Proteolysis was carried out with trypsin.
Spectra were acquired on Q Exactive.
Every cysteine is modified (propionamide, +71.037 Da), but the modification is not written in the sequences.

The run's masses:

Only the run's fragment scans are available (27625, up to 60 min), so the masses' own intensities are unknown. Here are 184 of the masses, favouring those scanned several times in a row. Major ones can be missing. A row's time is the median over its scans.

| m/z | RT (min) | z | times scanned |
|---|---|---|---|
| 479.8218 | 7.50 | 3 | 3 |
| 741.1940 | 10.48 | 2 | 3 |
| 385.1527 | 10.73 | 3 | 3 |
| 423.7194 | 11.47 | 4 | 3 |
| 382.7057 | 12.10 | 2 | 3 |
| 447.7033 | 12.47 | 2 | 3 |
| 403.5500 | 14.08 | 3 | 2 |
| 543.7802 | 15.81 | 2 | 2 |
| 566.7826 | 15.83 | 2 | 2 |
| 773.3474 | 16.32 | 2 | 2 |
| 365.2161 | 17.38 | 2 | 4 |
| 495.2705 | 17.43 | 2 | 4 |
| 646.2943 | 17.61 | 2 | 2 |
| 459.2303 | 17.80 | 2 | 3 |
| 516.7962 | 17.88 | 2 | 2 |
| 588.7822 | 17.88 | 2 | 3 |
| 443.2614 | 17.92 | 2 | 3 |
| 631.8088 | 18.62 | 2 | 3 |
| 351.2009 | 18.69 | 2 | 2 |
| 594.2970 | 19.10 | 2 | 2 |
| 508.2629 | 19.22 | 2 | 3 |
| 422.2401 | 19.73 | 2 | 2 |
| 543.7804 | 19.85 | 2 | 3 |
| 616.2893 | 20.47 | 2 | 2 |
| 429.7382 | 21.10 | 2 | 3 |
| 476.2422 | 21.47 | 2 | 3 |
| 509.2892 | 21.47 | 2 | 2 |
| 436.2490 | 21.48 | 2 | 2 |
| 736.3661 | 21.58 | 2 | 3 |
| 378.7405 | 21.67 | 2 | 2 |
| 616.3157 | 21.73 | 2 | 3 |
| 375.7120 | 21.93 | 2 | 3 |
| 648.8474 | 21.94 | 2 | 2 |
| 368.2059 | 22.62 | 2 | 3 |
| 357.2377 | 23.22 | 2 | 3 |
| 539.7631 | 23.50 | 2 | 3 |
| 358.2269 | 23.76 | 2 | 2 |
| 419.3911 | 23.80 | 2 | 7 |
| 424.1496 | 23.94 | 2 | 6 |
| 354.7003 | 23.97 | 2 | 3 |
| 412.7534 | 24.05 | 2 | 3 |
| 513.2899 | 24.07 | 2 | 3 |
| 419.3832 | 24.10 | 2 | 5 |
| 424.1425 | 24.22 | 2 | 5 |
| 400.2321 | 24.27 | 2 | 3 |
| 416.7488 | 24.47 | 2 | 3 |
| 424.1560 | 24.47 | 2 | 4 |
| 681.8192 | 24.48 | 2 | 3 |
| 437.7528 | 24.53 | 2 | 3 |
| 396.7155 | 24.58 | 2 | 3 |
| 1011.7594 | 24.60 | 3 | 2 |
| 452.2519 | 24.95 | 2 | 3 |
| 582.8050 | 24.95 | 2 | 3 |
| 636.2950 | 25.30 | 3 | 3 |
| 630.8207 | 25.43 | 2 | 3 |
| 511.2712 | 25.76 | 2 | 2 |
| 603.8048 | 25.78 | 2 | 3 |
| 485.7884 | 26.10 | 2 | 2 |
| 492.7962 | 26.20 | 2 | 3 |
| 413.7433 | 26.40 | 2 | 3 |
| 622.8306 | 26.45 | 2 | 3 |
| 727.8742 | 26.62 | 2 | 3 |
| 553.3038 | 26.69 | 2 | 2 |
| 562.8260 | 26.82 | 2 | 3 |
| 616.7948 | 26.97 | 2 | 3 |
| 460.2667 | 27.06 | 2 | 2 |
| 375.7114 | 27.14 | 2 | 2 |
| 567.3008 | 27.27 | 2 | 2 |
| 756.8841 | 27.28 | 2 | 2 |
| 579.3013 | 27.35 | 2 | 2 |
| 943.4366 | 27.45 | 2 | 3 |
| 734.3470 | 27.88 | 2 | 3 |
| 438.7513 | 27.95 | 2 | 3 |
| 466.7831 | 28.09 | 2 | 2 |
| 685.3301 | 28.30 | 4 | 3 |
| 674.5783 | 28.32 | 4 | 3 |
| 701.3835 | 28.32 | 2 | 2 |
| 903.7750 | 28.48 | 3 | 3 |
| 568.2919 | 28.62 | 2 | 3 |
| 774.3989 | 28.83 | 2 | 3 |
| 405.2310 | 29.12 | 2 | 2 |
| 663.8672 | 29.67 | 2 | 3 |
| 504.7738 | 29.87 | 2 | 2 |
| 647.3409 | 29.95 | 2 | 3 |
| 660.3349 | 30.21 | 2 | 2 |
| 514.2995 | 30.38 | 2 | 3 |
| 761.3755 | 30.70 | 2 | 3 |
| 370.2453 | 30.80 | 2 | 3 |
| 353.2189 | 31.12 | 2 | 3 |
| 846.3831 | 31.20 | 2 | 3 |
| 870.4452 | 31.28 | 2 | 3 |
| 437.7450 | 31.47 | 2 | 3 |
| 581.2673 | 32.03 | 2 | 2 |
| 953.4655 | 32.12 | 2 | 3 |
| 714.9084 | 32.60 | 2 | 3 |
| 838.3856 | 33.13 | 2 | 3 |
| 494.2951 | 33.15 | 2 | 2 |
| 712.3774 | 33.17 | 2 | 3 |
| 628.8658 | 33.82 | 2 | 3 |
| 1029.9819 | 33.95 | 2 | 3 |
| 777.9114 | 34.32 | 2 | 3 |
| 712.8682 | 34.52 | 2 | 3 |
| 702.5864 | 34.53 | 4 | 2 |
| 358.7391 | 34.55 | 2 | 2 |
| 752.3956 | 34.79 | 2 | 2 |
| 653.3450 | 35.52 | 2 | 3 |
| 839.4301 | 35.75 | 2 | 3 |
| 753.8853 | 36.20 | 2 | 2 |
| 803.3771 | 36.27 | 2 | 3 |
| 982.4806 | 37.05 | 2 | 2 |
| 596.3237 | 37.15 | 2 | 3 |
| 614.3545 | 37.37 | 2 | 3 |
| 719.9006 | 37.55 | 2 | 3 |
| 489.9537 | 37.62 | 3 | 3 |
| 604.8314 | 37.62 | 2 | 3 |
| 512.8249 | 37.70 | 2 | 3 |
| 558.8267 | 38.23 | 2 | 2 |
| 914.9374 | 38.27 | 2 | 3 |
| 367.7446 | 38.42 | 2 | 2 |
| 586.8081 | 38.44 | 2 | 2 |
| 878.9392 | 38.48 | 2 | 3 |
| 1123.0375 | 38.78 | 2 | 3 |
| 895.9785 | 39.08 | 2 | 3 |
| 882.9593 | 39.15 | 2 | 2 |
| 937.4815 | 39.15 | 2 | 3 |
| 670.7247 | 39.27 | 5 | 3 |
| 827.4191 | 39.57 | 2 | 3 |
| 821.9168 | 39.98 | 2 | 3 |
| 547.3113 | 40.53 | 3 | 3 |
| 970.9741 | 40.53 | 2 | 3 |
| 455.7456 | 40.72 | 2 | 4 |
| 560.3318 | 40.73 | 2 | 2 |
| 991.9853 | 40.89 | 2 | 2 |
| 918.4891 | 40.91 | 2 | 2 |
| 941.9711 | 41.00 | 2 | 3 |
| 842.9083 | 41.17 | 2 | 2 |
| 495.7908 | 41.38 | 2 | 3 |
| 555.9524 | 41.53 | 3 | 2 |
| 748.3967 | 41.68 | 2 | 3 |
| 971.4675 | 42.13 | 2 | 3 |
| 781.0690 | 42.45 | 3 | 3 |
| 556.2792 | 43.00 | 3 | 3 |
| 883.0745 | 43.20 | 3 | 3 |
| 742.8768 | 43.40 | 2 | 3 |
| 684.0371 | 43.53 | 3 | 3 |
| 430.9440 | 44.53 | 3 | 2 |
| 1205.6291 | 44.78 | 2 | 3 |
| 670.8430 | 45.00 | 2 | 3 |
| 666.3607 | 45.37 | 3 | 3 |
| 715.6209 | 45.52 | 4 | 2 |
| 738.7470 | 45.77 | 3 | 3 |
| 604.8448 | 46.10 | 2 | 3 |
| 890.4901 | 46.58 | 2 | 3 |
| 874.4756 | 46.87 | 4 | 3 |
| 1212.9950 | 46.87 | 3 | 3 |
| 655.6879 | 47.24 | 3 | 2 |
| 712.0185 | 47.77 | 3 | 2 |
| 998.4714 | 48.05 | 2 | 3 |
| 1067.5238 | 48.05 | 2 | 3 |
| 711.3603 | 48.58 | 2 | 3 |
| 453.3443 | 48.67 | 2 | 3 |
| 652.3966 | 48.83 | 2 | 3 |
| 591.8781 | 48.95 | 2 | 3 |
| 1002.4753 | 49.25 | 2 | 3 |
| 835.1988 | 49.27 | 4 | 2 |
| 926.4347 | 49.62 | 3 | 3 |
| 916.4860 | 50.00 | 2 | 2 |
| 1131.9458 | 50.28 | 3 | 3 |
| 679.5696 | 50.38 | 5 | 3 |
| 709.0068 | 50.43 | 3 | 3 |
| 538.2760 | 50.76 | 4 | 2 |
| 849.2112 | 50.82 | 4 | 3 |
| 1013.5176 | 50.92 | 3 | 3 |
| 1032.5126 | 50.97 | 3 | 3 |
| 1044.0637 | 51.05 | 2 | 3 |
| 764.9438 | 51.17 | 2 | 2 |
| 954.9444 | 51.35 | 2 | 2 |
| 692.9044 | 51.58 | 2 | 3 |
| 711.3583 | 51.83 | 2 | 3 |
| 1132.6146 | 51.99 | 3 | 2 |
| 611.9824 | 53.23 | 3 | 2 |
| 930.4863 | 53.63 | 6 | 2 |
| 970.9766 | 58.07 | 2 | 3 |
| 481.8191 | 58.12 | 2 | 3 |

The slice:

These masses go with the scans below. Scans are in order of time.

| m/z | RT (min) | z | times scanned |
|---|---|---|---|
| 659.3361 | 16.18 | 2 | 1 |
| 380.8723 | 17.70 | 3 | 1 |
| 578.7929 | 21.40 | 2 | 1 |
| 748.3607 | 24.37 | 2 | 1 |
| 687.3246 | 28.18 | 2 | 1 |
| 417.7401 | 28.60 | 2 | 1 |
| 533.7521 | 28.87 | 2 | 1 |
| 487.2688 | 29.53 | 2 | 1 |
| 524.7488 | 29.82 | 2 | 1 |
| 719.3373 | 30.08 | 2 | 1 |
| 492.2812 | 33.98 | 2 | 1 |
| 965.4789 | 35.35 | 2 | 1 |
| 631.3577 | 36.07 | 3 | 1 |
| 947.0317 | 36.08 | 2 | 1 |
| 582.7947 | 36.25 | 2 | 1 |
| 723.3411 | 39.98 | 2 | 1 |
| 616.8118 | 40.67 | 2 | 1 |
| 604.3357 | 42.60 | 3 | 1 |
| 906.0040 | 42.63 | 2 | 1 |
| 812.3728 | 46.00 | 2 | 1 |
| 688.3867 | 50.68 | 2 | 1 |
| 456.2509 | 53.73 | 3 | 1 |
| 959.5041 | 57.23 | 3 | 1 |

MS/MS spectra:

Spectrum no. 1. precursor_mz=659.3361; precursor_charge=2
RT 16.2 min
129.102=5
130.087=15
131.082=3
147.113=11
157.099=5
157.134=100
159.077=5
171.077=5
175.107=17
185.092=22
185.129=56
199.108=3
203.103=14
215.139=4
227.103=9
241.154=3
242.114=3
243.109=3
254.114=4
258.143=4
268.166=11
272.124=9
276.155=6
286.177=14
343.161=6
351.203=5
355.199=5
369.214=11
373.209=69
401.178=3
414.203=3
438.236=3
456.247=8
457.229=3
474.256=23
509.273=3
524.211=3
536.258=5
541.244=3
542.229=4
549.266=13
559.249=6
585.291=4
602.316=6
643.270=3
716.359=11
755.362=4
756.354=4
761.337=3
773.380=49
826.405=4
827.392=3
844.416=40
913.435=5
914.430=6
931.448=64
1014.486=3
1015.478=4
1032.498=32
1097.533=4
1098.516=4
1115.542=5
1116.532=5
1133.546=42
Labelled peaks:
129.102,y1-H2O
130.087,y1-NH3
131.082,internal SA-CO
147.113,y1
157.134,a2
159.077,internal SA
175.107,internal TT-CO
185.092,internal TT-H2O
185.129,b2
199.108,internal TP
203.103,internal TT
215.139,internal IT
227.103,internal PE
243.109,internal NQ
258.143,y2-H2O
268.166,b3-H2O
276.155,y2
286.177,b3
355.199,y3-H2O
369.214,b4-H2O
373.209,y3
401.178,internal GNQT
414.203,y8-NH3 2+
456.247,b5-H2O
457.229,y4-NH3
474.256,b5
585.291,y5-NH3
602.316,b7
716.359,b8
755.362,y7-H2O
756.354,y7-NH3
773.380,y7
826.405,b9-H2O
827.392,b9-NH3
844.416,b9
913.435,y9-H2O
914.430,y9-NH3
931.448,y9
1014.486,y10-H2O
1015.478,y10-NH3
1032.498,y10
1115.542,y11-H2O
1133.546,y11
Putative peptide: AITTSAGNQTPEK - 99%

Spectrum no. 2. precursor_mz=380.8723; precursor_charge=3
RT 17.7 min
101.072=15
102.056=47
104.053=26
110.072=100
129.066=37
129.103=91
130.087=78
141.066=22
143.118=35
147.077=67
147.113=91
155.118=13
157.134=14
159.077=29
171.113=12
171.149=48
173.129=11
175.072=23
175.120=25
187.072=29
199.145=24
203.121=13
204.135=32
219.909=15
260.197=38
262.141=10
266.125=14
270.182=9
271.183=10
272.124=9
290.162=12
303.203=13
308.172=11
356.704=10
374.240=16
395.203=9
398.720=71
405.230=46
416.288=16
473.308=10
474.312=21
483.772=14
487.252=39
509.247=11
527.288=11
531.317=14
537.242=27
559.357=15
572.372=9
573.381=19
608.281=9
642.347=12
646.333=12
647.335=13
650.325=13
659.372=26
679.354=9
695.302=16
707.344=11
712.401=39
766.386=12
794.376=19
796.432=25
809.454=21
Labelled peaks:
101.072,imm Q
110.072,imm H
129.103,y1-H2O
130.087,y1-NH3
147.077,a2
147.113,y1
175.072,b2
260.197,y2
270.182,internal GVL
272.124,internal DGV
308.172,internal GIH
395.203,internal SGIH
398.720,y7 2+
416.288,y4
483.772,y9 2+
527.288,y10 2+
531.317,y5
642.347,y6-NH3
659.372,y6
796.432,y7
Putative peptide: SSGIHQDGVLK - 99%

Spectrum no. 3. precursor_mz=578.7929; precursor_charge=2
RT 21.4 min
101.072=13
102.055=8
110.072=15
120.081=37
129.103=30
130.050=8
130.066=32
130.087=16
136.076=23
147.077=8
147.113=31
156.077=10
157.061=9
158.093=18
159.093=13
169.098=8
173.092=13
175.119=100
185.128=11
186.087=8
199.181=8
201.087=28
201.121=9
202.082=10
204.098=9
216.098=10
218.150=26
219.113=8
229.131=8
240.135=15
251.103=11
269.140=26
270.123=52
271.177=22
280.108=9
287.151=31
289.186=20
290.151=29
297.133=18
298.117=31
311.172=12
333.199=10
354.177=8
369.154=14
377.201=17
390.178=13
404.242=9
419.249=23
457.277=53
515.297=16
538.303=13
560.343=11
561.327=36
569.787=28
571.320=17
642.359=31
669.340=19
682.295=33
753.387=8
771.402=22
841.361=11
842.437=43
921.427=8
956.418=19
Labelled peaks:
101.072,a1
102.055,imm E
129.103,y1-H2O
130.087,y1-NH3
147.113,y1
159.093,imm W
201.121,y2-NH3
218.150,y2
240.135,internal PAA
271.177,y3-H2O
287.151,a2
289.186,y3
297.133,b2-H2O
298.117,b2-NH3
311.172,internal PAAA
354.177,internal ANPA
369.154,b3-NH3
377.201,y8-H2O 2+
457.277,y5
569.787,prec-H2O 2+
571.320,y6
642.359,y7
682.295,b6-H2O
753.387,y8-H2O
771.402,y8
842.437,y9
921.427,b9-H2O
Putative peptide: QWAEANPAAAK - 99%

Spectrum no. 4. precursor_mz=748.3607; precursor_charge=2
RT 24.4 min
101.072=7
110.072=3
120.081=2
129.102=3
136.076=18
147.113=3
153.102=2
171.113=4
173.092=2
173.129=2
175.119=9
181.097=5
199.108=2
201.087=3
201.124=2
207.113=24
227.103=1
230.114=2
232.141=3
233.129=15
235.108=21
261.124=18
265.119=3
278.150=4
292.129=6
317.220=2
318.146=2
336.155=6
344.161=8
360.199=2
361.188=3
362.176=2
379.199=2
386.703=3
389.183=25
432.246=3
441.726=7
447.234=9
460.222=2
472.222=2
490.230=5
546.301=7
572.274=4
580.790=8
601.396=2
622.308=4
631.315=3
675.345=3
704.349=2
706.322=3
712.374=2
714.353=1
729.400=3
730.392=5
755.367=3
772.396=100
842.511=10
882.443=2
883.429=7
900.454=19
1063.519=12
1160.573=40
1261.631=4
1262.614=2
Labelled peaks:
101.072,imm Q
136.076,imm Y
171.113,internal TP-CO
175.119,y1
181.097,internal TP-H2O
199.108,internal TP
207.113,a2
227.103,internal PE
232.141,y2
233.129,internal PY-CO
235.108,b2
261.124,internal PY
265.119,internal YT
292.129,internal YQ
318.146,b3-H2O
336.155,b3
360.199,y3
386.703,y7 2+
389.183,internal PYQ
441.726,y8-H2O 2+
447.234,y4
490.230,internal TPYQ
546.301,y5
572.274,y10-NH3 2+
580.790,y10 2+
622.308,y11-H2O 2+
631.315,y11 2+
675.345,y6
706.322,b6-H2O
755.367,y7-NH3
772.396,y7
882.443,y8-H2O
883.429,y8-NH3
900.454,y8
1063.519,y9
1160.573,y10
1261.631,y11
Putative peptide: AYTPYQPEVSQGR - 99%

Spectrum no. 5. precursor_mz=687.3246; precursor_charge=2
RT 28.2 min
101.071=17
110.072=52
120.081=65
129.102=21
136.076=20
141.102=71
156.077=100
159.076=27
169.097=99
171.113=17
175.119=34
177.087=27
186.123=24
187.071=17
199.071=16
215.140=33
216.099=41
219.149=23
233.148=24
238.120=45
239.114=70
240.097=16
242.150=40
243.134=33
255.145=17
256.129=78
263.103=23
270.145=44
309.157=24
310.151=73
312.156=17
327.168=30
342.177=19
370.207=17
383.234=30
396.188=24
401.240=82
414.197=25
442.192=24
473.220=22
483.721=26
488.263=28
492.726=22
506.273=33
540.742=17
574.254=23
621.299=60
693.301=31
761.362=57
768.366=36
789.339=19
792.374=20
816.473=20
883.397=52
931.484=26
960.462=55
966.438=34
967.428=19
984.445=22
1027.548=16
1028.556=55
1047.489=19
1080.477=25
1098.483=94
Labelled peaks:
110.072,imm H
120.081,imm F
159.076,y2-H2O
177.087,y2
239.114,b2
310.151,b3
312.156,internal PVD
483.721,b9-H2O 2+
488.263,b5-H2O
492.726,b9 2+
506.273,b5
540.742,b10-H2O 2+
574.254,internal PVDFD
621.299,b6
768.366,b7
883.397,b8
966.438,b9-H2O
967.428,y9
984.445,b9
1080.477,b10-H2O
1098.483,b10
Putative peptide: THAPVDFDTNVAS - 99%

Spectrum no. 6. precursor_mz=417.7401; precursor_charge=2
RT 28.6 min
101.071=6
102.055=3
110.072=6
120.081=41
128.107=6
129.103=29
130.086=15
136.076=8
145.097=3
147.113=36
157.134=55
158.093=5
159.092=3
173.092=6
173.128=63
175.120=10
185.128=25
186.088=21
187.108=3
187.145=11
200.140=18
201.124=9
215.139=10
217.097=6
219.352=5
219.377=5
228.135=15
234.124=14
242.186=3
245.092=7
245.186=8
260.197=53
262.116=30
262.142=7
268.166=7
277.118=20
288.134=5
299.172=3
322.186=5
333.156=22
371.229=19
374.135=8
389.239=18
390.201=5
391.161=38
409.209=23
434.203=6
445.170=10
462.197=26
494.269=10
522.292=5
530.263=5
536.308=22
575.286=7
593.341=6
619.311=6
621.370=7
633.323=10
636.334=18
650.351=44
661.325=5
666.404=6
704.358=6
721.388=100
Labelled peaks:
102.055,imm E
120.081,imm F
129.103,y1-H2O
130.086,y1-NH3
147.113,y1
157.134,a2
158.093,internal AN-CO
185.128,b2
186.088,internal AN
242.186,y2-H2O
260.197,y2
277.118,internal FE
299.172,b3
333.156,internal ANF
371.229,y3-H2O
389.239,y3
390.201,internal FEL
391.161,internal NFE
462.197,internal ANFE
536.308,y4
575.286,b5
633.323,y5-NH3
650.351,y5
704.358,y6-NH3
721.388,y6
Putative peptide: IANFELK - 99%

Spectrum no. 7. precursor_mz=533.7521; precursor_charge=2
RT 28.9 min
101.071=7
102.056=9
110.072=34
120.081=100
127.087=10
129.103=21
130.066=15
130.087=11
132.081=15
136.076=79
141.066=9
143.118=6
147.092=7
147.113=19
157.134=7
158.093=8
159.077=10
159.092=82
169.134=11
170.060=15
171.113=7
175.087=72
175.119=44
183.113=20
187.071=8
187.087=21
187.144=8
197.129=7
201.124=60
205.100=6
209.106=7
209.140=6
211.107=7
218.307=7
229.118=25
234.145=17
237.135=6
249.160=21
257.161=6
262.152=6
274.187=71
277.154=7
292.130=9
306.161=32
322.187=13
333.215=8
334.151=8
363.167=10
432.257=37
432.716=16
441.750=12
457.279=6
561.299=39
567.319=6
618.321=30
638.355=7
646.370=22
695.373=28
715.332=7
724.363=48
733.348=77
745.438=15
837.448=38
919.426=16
Labelled peaks:
101.071,imm Q
120.081,imm F
158.093,y1-NH3
159.092,imm W
175.119,y1
257.161,y2-NH3
274.187,y2
306.161,a2
618.321,y5
715.332,y6-H2O
733.348,y6
919.426,y7
Putative peptide: FWDTQDVR - 99%

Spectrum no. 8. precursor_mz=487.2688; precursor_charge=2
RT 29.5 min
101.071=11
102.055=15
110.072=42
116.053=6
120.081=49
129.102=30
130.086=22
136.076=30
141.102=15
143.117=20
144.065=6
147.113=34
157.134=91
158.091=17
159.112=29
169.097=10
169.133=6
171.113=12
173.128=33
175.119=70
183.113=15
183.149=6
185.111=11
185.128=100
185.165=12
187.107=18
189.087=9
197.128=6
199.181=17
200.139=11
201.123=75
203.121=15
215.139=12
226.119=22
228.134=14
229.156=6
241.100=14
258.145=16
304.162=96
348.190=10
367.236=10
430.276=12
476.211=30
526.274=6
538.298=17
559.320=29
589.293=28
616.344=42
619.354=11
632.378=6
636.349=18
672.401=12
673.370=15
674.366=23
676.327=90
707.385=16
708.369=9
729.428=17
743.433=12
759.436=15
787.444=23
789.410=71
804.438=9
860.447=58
Labelled peaks:
102.055,imm E
143.117,internal LG-CO
157.134,a2
158.091,y1-NH3
171.113,internal LG
173.128,internal LS-CO
175.119,y1
183.113,internal LS-H2O
185.128,b2
201.123,internal LS
258.145,internal SLG
304.162,y2
367.236,b4-H2O
476.211,y4
589.293,y5
676.327,y6
789.410,y7
860.447,y8
Putative peptide: IALSLGDER - 99%

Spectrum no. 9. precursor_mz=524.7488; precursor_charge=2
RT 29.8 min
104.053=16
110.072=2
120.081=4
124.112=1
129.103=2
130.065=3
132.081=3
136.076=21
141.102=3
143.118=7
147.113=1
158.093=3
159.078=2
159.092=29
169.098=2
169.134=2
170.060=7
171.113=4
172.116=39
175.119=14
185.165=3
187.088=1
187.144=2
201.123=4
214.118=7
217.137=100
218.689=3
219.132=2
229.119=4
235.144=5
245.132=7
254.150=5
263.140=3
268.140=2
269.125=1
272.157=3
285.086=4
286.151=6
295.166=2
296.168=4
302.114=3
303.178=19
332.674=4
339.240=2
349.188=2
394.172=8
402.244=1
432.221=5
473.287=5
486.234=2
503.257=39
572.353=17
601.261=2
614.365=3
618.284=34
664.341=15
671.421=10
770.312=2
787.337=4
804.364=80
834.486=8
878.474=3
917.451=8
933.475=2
Labelled peaks:
104.053,imm M
158.093,y1-NH3
159.092,imm W
175.119,y1
217.137,a2
245.132,b2
286.151,y2-NH3
302.114,internal WD
303.178,y2
394.172,y6-NH3 2+
432.221,y3
486.234,y4-NH3
503.257,y4
601.261,y5-NH3
618.284,y5
787.337,y6-NH3
804.364,y6
917.451,y7
Putative peptide: MIWDAEQR - 99%

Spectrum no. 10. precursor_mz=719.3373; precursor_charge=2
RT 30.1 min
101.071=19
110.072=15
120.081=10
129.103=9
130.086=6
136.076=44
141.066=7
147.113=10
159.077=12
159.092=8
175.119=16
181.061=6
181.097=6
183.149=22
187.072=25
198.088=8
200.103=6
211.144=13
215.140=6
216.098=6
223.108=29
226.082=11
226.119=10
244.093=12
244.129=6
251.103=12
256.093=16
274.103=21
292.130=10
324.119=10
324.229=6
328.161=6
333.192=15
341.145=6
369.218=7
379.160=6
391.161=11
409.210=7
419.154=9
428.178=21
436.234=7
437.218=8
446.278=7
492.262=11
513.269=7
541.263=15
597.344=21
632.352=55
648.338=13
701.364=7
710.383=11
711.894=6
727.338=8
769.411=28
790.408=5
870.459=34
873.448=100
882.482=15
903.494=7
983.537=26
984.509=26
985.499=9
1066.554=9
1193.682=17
Labelled peaks:
101.071,imm Q
129.103,y1-H2O
130.086,y1-NH3
136.076,imm Y
147.113,y1
159.077,a2
159.092,imm W
187.072,b2
256.093,b3-H2O
274.103,b3
333.192,y2
379.160,internal SYQ
419.154,b4-H2O
428.178,internal PQSD
446.278,y3
541.263,internal PQSDI
648.338,y5
727.338,internal PQSDIW
873.448,y7
Putative peptide: GESYQPQSDIWK - 99%
Looks chimeric with: QDPILTHPVFNR, charge 2, m/z 718.89; its peaks: y1 175.119, b2 244.093, b3 341.145, y3 436.234, y5 632.352, y6 769.411, y7 870.459, y8 983.537, y10 1193.682

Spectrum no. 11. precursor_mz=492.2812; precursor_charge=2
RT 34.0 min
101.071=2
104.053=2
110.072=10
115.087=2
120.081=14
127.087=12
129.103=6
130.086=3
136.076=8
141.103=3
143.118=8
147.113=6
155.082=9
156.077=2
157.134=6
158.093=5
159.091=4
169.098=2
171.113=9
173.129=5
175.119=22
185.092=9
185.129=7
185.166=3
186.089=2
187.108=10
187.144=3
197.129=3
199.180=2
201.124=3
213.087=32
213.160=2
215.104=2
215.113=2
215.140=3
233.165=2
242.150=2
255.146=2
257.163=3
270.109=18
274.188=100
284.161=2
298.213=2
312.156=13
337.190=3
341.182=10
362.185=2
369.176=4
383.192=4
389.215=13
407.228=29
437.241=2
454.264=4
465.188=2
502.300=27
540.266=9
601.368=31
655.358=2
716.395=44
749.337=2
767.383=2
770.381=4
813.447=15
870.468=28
Labelled peaks:
127.087,internal GP-CO
143.118,a2
155.082,internal GP
158.093,y1-NH3
171.113,b2
175.119,y1
185.092,internal PD-CO
185.166,internal VL-CO
187.108,internal DV-CO
213.087,internal PD
213.160,internal VL
215.104,internal DV
257.163,y2-NH3
270.109,internal GPD
274.188,y2
312.156,internal PDV
369.176,internal GPDV
383.192,b4
389.215,y3
407.228,y7 2+
502.300,y4
540.266,internal PDVLD
601.368,y5
716.395,y6
813.447,y7
870.468,y8
Putative peptide: LGPDVLDVR - 99%

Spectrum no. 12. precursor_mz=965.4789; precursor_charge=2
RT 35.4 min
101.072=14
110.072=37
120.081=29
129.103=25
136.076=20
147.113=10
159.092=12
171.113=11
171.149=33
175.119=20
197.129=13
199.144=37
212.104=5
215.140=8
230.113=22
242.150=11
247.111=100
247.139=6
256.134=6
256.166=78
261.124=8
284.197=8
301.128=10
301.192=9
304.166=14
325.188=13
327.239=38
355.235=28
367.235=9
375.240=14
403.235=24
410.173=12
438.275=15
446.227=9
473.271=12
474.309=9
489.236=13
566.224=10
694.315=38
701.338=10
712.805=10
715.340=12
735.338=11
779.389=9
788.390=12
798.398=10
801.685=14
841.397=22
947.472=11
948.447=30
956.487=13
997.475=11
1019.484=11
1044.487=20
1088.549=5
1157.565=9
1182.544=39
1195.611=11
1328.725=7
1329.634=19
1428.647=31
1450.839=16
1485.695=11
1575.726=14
Labelled peaks:
110.072,imm H
120.081,imm F
136.076,imm Y
171.149,a2
199.144,b2
247.111,y2
256.166,b3
304.166,internal GVF
327.239,a4
355.235,b4
403.235,internal VGVF
410.173,y3
489.236,internal PVEY
566.224,internal PEDSH
694.315,internal PEDSHK
735.338,y6
1195.611,b11
1428.647,y12
1575.726,y13
Putative peptide: VVGVFPEDSHKPVEYPM - 70%

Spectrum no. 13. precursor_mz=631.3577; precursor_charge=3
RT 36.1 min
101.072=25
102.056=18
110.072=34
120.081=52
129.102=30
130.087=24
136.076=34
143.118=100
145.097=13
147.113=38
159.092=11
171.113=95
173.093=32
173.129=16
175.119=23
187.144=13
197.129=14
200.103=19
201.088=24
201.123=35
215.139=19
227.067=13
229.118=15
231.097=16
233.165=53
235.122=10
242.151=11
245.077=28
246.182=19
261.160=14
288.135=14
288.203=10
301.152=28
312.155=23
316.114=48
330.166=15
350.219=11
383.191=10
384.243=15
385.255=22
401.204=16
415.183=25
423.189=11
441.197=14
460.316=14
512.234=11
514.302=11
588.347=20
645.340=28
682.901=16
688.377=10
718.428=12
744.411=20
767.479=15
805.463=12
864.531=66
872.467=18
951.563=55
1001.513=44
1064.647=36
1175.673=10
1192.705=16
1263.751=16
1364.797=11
Labelled peaks:
101.072,imm Q
102.056,imm E
110.072,imm H
129.102,y1-H2O
130.087,y1-NH3
143.118,a2
145.097,internal TA-CO
147.113,y1
171.113,b2
173.093,internal TA
173.129,internal LS-CO
187.144,internal IT-CO
197.129,internal IT-H2O
200.103,internal AQ
201.088,internal AE
201.123,internal LS
215.139,internal IT
227.067,internal ED-H2O
229.118,internal DI
242.151,internal QL
245.077,internal ED
246.182,y2
301.152,internal TAQ
312.155,internal DIT-H2O
316.114,internal AED
330.166,internal DIT
384.243,y7 2+
401.204,internal DITA
415.183,b4
460.316,y4
588.347,y11-NH3 2+
682.901,y13 2+
767.479,y7
864.531,y8
951.563,y9
1064.647,y10
1175.673,y11-NH3
1192.705,y11
1263.751,y12
1364.797,y13
Putative peptide: VAEDITAQLSPHAVTLVK - 99%
Looks chimeric with: FIEQVMEPIR, charge 2, m/z 631.34; its peaks: y1 175.119, b2 261.160, y2 288.203, y3 385.255, y4 514.302, y5 645.340, y6 744.411, y7 872.467, y8 1001.513

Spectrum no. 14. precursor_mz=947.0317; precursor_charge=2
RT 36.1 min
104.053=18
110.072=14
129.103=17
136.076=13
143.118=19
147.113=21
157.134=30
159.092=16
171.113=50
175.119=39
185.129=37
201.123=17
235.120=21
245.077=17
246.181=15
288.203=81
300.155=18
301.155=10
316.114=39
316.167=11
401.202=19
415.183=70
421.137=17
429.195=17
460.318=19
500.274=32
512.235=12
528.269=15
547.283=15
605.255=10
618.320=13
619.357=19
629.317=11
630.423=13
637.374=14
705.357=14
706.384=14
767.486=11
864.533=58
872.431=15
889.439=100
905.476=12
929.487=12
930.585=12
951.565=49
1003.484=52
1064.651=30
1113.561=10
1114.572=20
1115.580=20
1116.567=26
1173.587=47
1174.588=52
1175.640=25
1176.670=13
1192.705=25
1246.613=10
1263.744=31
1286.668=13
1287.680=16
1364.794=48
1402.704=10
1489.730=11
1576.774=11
Labelled peaks:
110.072,imm H
129.103,y1-H2O
143.118,a2
147.113,y1
171.113,b2
246.181,y2
300.155,b3
316.114,internal AED
401.202,internal DITA
415.183,b4
460.318,y4
500.274,a5
528.269,b5
619.357,internal PHAVTL
629.317,b6
630.423,y6
767.486,y7
864.533,y8
951.565,y9
1064.651,y10
1192.705,y11
1263.744,y12
1364.794,y13
Putative peptide: VAEDITAQLSPHAVTLVK picked at isotope +1 - 99%

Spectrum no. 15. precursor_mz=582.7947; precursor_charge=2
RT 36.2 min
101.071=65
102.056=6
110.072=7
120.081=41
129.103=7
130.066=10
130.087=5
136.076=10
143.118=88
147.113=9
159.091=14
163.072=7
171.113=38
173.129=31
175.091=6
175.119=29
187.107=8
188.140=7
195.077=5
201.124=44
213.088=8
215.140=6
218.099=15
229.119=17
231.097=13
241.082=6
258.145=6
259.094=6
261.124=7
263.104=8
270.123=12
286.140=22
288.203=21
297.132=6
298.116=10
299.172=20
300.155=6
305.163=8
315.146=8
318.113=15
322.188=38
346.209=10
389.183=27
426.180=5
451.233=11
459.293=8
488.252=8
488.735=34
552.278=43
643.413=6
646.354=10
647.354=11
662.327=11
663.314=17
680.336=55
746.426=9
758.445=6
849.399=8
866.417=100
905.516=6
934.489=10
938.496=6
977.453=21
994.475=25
Labelled peaks:
101.071,imm Q
102.056,imm E
120.081,imm F
143.118,a2
159.091,imm W
171.113,b2
175.119,y1
213.088,internal TE-H2O
231.097,internal TE
299.172,b3
305.163,y2-NH3
315.146,internal QW
322.188,y2
451.233,y3
488.735,y7-H2O 2+
552.278,y4
662.327,y5-H2O
663.314,y5-NH3
680.336,y5
866.417,y6
977.453,y7-NH3
994.475,y7
Putative peptide: GLQWQTEFR - 99%

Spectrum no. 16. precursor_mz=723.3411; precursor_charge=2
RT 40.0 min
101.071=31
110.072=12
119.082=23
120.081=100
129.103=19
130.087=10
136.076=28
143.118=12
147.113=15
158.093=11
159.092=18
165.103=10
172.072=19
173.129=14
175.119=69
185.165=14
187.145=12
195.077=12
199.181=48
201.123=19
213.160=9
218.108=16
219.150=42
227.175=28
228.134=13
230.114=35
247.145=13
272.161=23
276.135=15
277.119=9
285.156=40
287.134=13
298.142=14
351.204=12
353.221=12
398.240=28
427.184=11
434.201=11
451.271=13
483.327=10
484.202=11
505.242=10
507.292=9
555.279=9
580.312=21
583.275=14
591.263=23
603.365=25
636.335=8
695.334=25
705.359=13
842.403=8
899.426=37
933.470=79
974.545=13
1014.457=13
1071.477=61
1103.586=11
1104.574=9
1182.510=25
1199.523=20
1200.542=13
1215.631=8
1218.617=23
Labelled peaks:
101.071,imm Q
120.081,imm F
136.076,imm Y
158.093,y1-NH3
175.119,y1
219.150,a2
247.145,b2
451.271,y3
580.312,y4
591.263,y10-H2O 2+
695.334,y5
842.403,y6
899.426,y7
1014.457,y8
1071.477,y9
1182.510,y10-NH3
1199.523,y10
Putative peptide: VFQGDGFDEYLR - 99%

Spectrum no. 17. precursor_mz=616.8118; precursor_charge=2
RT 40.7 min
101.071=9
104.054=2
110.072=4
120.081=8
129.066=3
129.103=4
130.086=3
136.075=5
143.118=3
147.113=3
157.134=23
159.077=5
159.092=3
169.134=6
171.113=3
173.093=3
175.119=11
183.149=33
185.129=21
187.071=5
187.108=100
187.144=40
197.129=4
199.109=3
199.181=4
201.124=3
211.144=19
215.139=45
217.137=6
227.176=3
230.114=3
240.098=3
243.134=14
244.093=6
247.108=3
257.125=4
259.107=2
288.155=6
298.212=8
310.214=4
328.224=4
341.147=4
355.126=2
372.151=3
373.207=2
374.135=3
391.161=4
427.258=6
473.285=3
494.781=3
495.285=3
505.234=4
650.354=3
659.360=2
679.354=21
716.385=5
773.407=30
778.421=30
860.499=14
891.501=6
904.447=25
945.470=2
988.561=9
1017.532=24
Labelled peaks:
101.071,imm Q
120.081,imm F
157.134,a2
185.129,b2
187.108,y2
288.155,y3
298.212,b3
372.151,internal DQQ
391.161,internal FDQ
427.258,b4
505.234,internal LEFD
945.470,b8
Putative peptide: ALLEFDQQTPA - 98%

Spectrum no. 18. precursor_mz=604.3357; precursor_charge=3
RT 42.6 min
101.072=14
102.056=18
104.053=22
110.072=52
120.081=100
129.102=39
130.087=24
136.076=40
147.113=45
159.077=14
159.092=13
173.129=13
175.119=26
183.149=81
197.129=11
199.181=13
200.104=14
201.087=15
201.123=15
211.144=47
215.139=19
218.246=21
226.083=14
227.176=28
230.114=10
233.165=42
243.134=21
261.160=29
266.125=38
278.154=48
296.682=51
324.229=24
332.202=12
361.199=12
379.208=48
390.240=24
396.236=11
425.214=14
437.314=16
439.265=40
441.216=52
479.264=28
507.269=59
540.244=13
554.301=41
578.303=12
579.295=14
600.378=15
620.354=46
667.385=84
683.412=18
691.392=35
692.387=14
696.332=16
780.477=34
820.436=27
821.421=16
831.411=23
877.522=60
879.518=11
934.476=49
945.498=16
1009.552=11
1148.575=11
Labelled peaks:
101.072,imm Q
102.056,imm E
104.053,imm M
110.072,imm H
129.102,y1-H2O
130.087,y1-NH3
136.076,imm Y
147.113,y1
183.149,internal PI-CO
199.181,internal IL-CO
201.087,internal AE
211.144,internal PI
227.176,internal IL
266.125,internal QH
278.154,y2
324.229,internal PIL
361.199,b3-H2O
379.208,b3
390.240,internal LLY
437.314,internal PILL
439.265,y7 2+
441.216,y3
507.269,b4
554.301,y4
600.378,internal PILLY
620.354,b5
667.385,y5
691.392,b6
780.477,y6
820.436,b7
877.522,y7
934.476,b8
Putative peptide: IQHQIAENPILLYMK - 99%

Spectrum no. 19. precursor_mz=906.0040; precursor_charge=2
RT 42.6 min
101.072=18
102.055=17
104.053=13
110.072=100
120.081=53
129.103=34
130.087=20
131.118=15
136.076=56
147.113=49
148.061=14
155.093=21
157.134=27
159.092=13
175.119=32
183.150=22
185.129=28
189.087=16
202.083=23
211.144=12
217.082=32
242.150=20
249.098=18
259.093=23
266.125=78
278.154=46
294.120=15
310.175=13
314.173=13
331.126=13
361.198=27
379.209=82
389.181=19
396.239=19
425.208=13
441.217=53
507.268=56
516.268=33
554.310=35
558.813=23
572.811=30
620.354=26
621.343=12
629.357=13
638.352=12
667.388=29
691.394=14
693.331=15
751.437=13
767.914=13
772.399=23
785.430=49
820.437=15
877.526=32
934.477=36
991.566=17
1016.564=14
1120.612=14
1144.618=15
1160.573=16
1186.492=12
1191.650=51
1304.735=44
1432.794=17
Same neutral mass as scan 18, in a different charge state and at about the same time. Shared peaks include that scan's b7, b8, y1, y2, y3, y4, y5 and y7.
Labelled peaks:
101.072,imm Q
102.055,imm E
104.053,imm M
110.072,imm H
129.103,y1-H2O
130.087,y1-NH3
136.076,imm Y
147.113,y1
157.134,internal IA-CO
183.150,internal PI-CO
185.129,internal IA
211.144,internal PI
242.150,b2
266.125,internal QH
278.154,y2
314.173,internal IAE
361.198,b3-H2O
379.209,b3
441.217,y3
507.268,b4
516.268,b9 2+
554.310,y4
572.811,b10 2+
620.354,b5
629.357,b11 2+
667.388,y5
691.394,b6
785.430,y13 2+
820.437,b7
877.526,y7
934.477,b8
991.566,y8
1120.612,y9
1144.618,b10
1191.650,y10
1304.735,y11
1432.794,y12
Putative peptide: IQHQIAENPILLYMK - 99%

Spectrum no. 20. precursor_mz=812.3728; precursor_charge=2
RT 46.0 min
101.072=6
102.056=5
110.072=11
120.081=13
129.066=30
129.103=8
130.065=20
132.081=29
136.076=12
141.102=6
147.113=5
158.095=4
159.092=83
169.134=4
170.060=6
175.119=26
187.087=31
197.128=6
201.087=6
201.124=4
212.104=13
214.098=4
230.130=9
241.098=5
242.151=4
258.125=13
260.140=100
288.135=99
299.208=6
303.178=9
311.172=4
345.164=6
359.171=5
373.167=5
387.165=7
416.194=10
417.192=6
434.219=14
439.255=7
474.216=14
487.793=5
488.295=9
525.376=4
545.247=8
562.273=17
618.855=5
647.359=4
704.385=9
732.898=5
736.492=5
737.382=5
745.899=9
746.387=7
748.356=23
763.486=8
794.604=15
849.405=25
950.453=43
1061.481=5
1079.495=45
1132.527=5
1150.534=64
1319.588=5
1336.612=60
Labelled peaks:
101.072,imm Q
102.056,imm E
158.095,y1-NH3
159.092,imm W
175.119,y1
201.087,internal AE
230.130,internal WA-CO
258.125,internal WA
260.140,a2
288.135,b2
303.178,y2
373.167,internal WW
387.165,internal WAE
416.194,internal TWQ
417.192,y3-NH3
434.219,y3
474.216,b3
545.247,b4
562.273,y4
748.356,y5
849.405,y6
950.453,y7
1061.481,y8-H2O
1079.495,y8
1132.527,y9-H2O
1150.534,y9
1319.588,y10-NH3
1336.612,y10
Putative peptide: TWWAETTWQMQR - 99%

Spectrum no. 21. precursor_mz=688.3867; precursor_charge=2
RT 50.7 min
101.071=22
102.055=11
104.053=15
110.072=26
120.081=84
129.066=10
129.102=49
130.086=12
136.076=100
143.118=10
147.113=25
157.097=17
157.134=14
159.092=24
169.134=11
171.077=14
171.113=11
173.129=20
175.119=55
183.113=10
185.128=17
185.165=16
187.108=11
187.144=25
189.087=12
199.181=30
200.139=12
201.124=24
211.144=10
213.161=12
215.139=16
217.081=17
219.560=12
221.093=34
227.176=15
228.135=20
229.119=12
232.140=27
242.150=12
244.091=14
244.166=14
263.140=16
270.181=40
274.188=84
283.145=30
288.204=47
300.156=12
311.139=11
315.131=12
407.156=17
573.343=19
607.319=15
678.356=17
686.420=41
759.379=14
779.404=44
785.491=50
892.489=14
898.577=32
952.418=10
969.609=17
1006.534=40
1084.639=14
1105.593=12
Labelled peaks:
136.076,imm Y
175.119,y1
221.093,b2
244.091,internal GAD
274.188,y2
300.156,internal DAL
315.131,internal GADA
407.156,b4
573.343,y5
686.420,y6
785.491,y7
898.577,y8
969.609,y9
1084.639,y10
Putative peptide: YGADALVLALDVR - 99%

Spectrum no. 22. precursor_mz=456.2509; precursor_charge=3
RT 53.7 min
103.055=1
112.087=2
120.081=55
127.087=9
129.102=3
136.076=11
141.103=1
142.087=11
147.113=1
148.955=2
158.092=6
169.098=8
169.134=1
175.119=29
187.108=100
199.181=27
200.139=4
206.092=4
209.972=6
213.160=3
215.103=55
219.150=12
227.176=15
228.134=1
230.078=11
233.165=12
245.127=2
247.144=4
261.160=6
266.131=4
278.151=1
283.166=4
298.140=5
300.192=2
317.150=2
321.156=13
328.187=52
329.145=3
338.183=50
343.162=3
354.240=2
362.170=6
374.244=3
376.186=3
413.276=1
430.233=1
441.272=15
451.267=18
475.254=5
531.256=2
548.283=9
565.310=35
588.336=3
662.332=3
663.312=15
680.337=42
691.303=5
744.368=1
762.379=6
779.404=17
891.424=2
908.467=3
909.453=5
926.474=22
Labelled peaks:
112.087,imm R-NH3
120.081,imm F
136.076,imm Y
158.092,y1-NH3
175.119,y1
187.108,a2
199.181,internal LL-CO
200.139,internal NI-CO
213.160,internal VL
215.103,b2
219.150,internal FV-CO
227.176,internal LL
228.134,internal NI
230.078,internal DN
233.165,internal LF-CO
247.144,internal FV
261.160,internal LF
300.192,a3
321.156,y2-NH3
328.187,b3
329.145,internal VDN
338.183,y2
343.162,internal DNI
362.170,internal FVD
374.244,internal LLF
413.276,a4
441.272,b4
451.267,y3
475.254,internal LFVD
548.283,y4-NH3
565.310,y4
588.336,b5
662.332,y5-H2O
663.312,y5-NH3
680.337,y5
762.379,y6-NH3
779.404,y6
908.467,y7-H2O
909.453,y7-NH3
926.474,y7
Putative peptide: DVLLFVDNIYR - 99%

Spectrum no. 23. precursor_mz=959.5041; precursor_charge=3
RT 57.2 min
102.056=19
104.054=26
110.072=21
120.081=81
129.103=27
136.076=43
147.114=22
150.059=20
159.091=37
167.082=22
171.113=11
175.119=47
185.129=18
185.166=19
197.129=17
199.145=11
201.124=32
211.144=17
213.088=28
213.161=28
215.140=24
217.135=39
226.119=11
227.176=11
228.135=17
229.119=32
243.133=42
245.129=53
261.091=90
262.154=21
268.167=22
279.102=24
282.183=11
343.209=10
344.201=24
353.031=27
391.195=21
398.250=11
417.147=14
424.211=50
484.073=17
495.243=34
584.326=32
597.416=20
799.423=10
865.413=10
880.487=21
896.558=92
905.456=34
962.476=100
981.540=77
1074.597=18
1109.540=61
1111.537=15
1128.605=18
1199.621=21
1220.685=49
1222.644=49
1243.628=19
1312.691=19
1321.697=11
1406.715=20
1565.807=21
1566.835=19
Labelled peaks:
102.056,imm E
104.054,imm M
120.081,imm F
175.119,y1
199.145,b2
245.129,y2-NH3
262.154,y2
268.167,b3-H2O
344.201,internal PFV
391.195,y3
799.423,b8
880.487,b9-H2O
905.456,y8
962.476,y9
1109.540,y10
1321.697,y12
1565.807,y14
Putative peptide: VVSIGDIDVANDLPFVLFGGMNVLESR - 90%

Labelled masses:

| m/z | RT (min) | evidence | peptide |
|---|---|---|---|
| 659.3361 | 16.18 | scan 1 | AITTSAGNQTPEK |
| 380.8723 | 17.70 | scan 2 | SSGIHQDGVLK |
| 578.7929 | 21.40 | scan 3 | QWAEANPAAAK |
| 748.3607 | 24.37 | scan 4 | AYTPYQPEVSQGR |
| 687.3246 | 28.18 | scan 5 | THAPVDFDTNVAS |
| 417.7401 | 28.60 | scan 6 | IANFELK |
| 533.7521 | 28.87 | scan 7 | FWDTQDVR |
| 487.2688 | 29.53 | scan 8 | IALSLGDER |
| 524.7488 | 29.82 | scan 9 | MIWDAEQR |
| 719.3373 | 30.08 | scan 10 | GESYQPQSDIWK |
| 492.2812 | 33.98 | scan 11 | LGPDVLDVR |
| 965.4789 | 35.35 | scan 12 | VVGVFPEDSHKPVEYPM (uncertain) |
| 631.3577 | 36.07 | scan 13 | VAEDITAQLSPHAVTLVK |
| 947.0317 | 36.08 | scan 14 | VAEDITAQLSPHAVTLVK picked at isotope +1 |
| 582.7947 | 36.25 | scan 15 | GLQWQTEFR |
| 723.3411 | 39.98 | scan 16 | VFQGDGFDEYLR |
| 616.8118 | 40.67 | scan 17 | ALLEFDQQTPA |
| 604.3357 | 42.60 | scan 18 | IQHQIAENPILLYMK |
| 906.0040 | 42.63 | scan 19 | IQHQIAENPILLYMK |
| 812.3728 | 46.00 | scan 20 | TWWAETTWQMQR |
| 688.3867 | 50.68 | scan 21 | YGADALVLALDVR |
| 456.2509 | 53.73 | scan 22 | DVLLFVDNIYR |
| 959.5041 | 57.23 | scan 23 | VVSIGDIDVANDLPFVLFGGMNVLESR |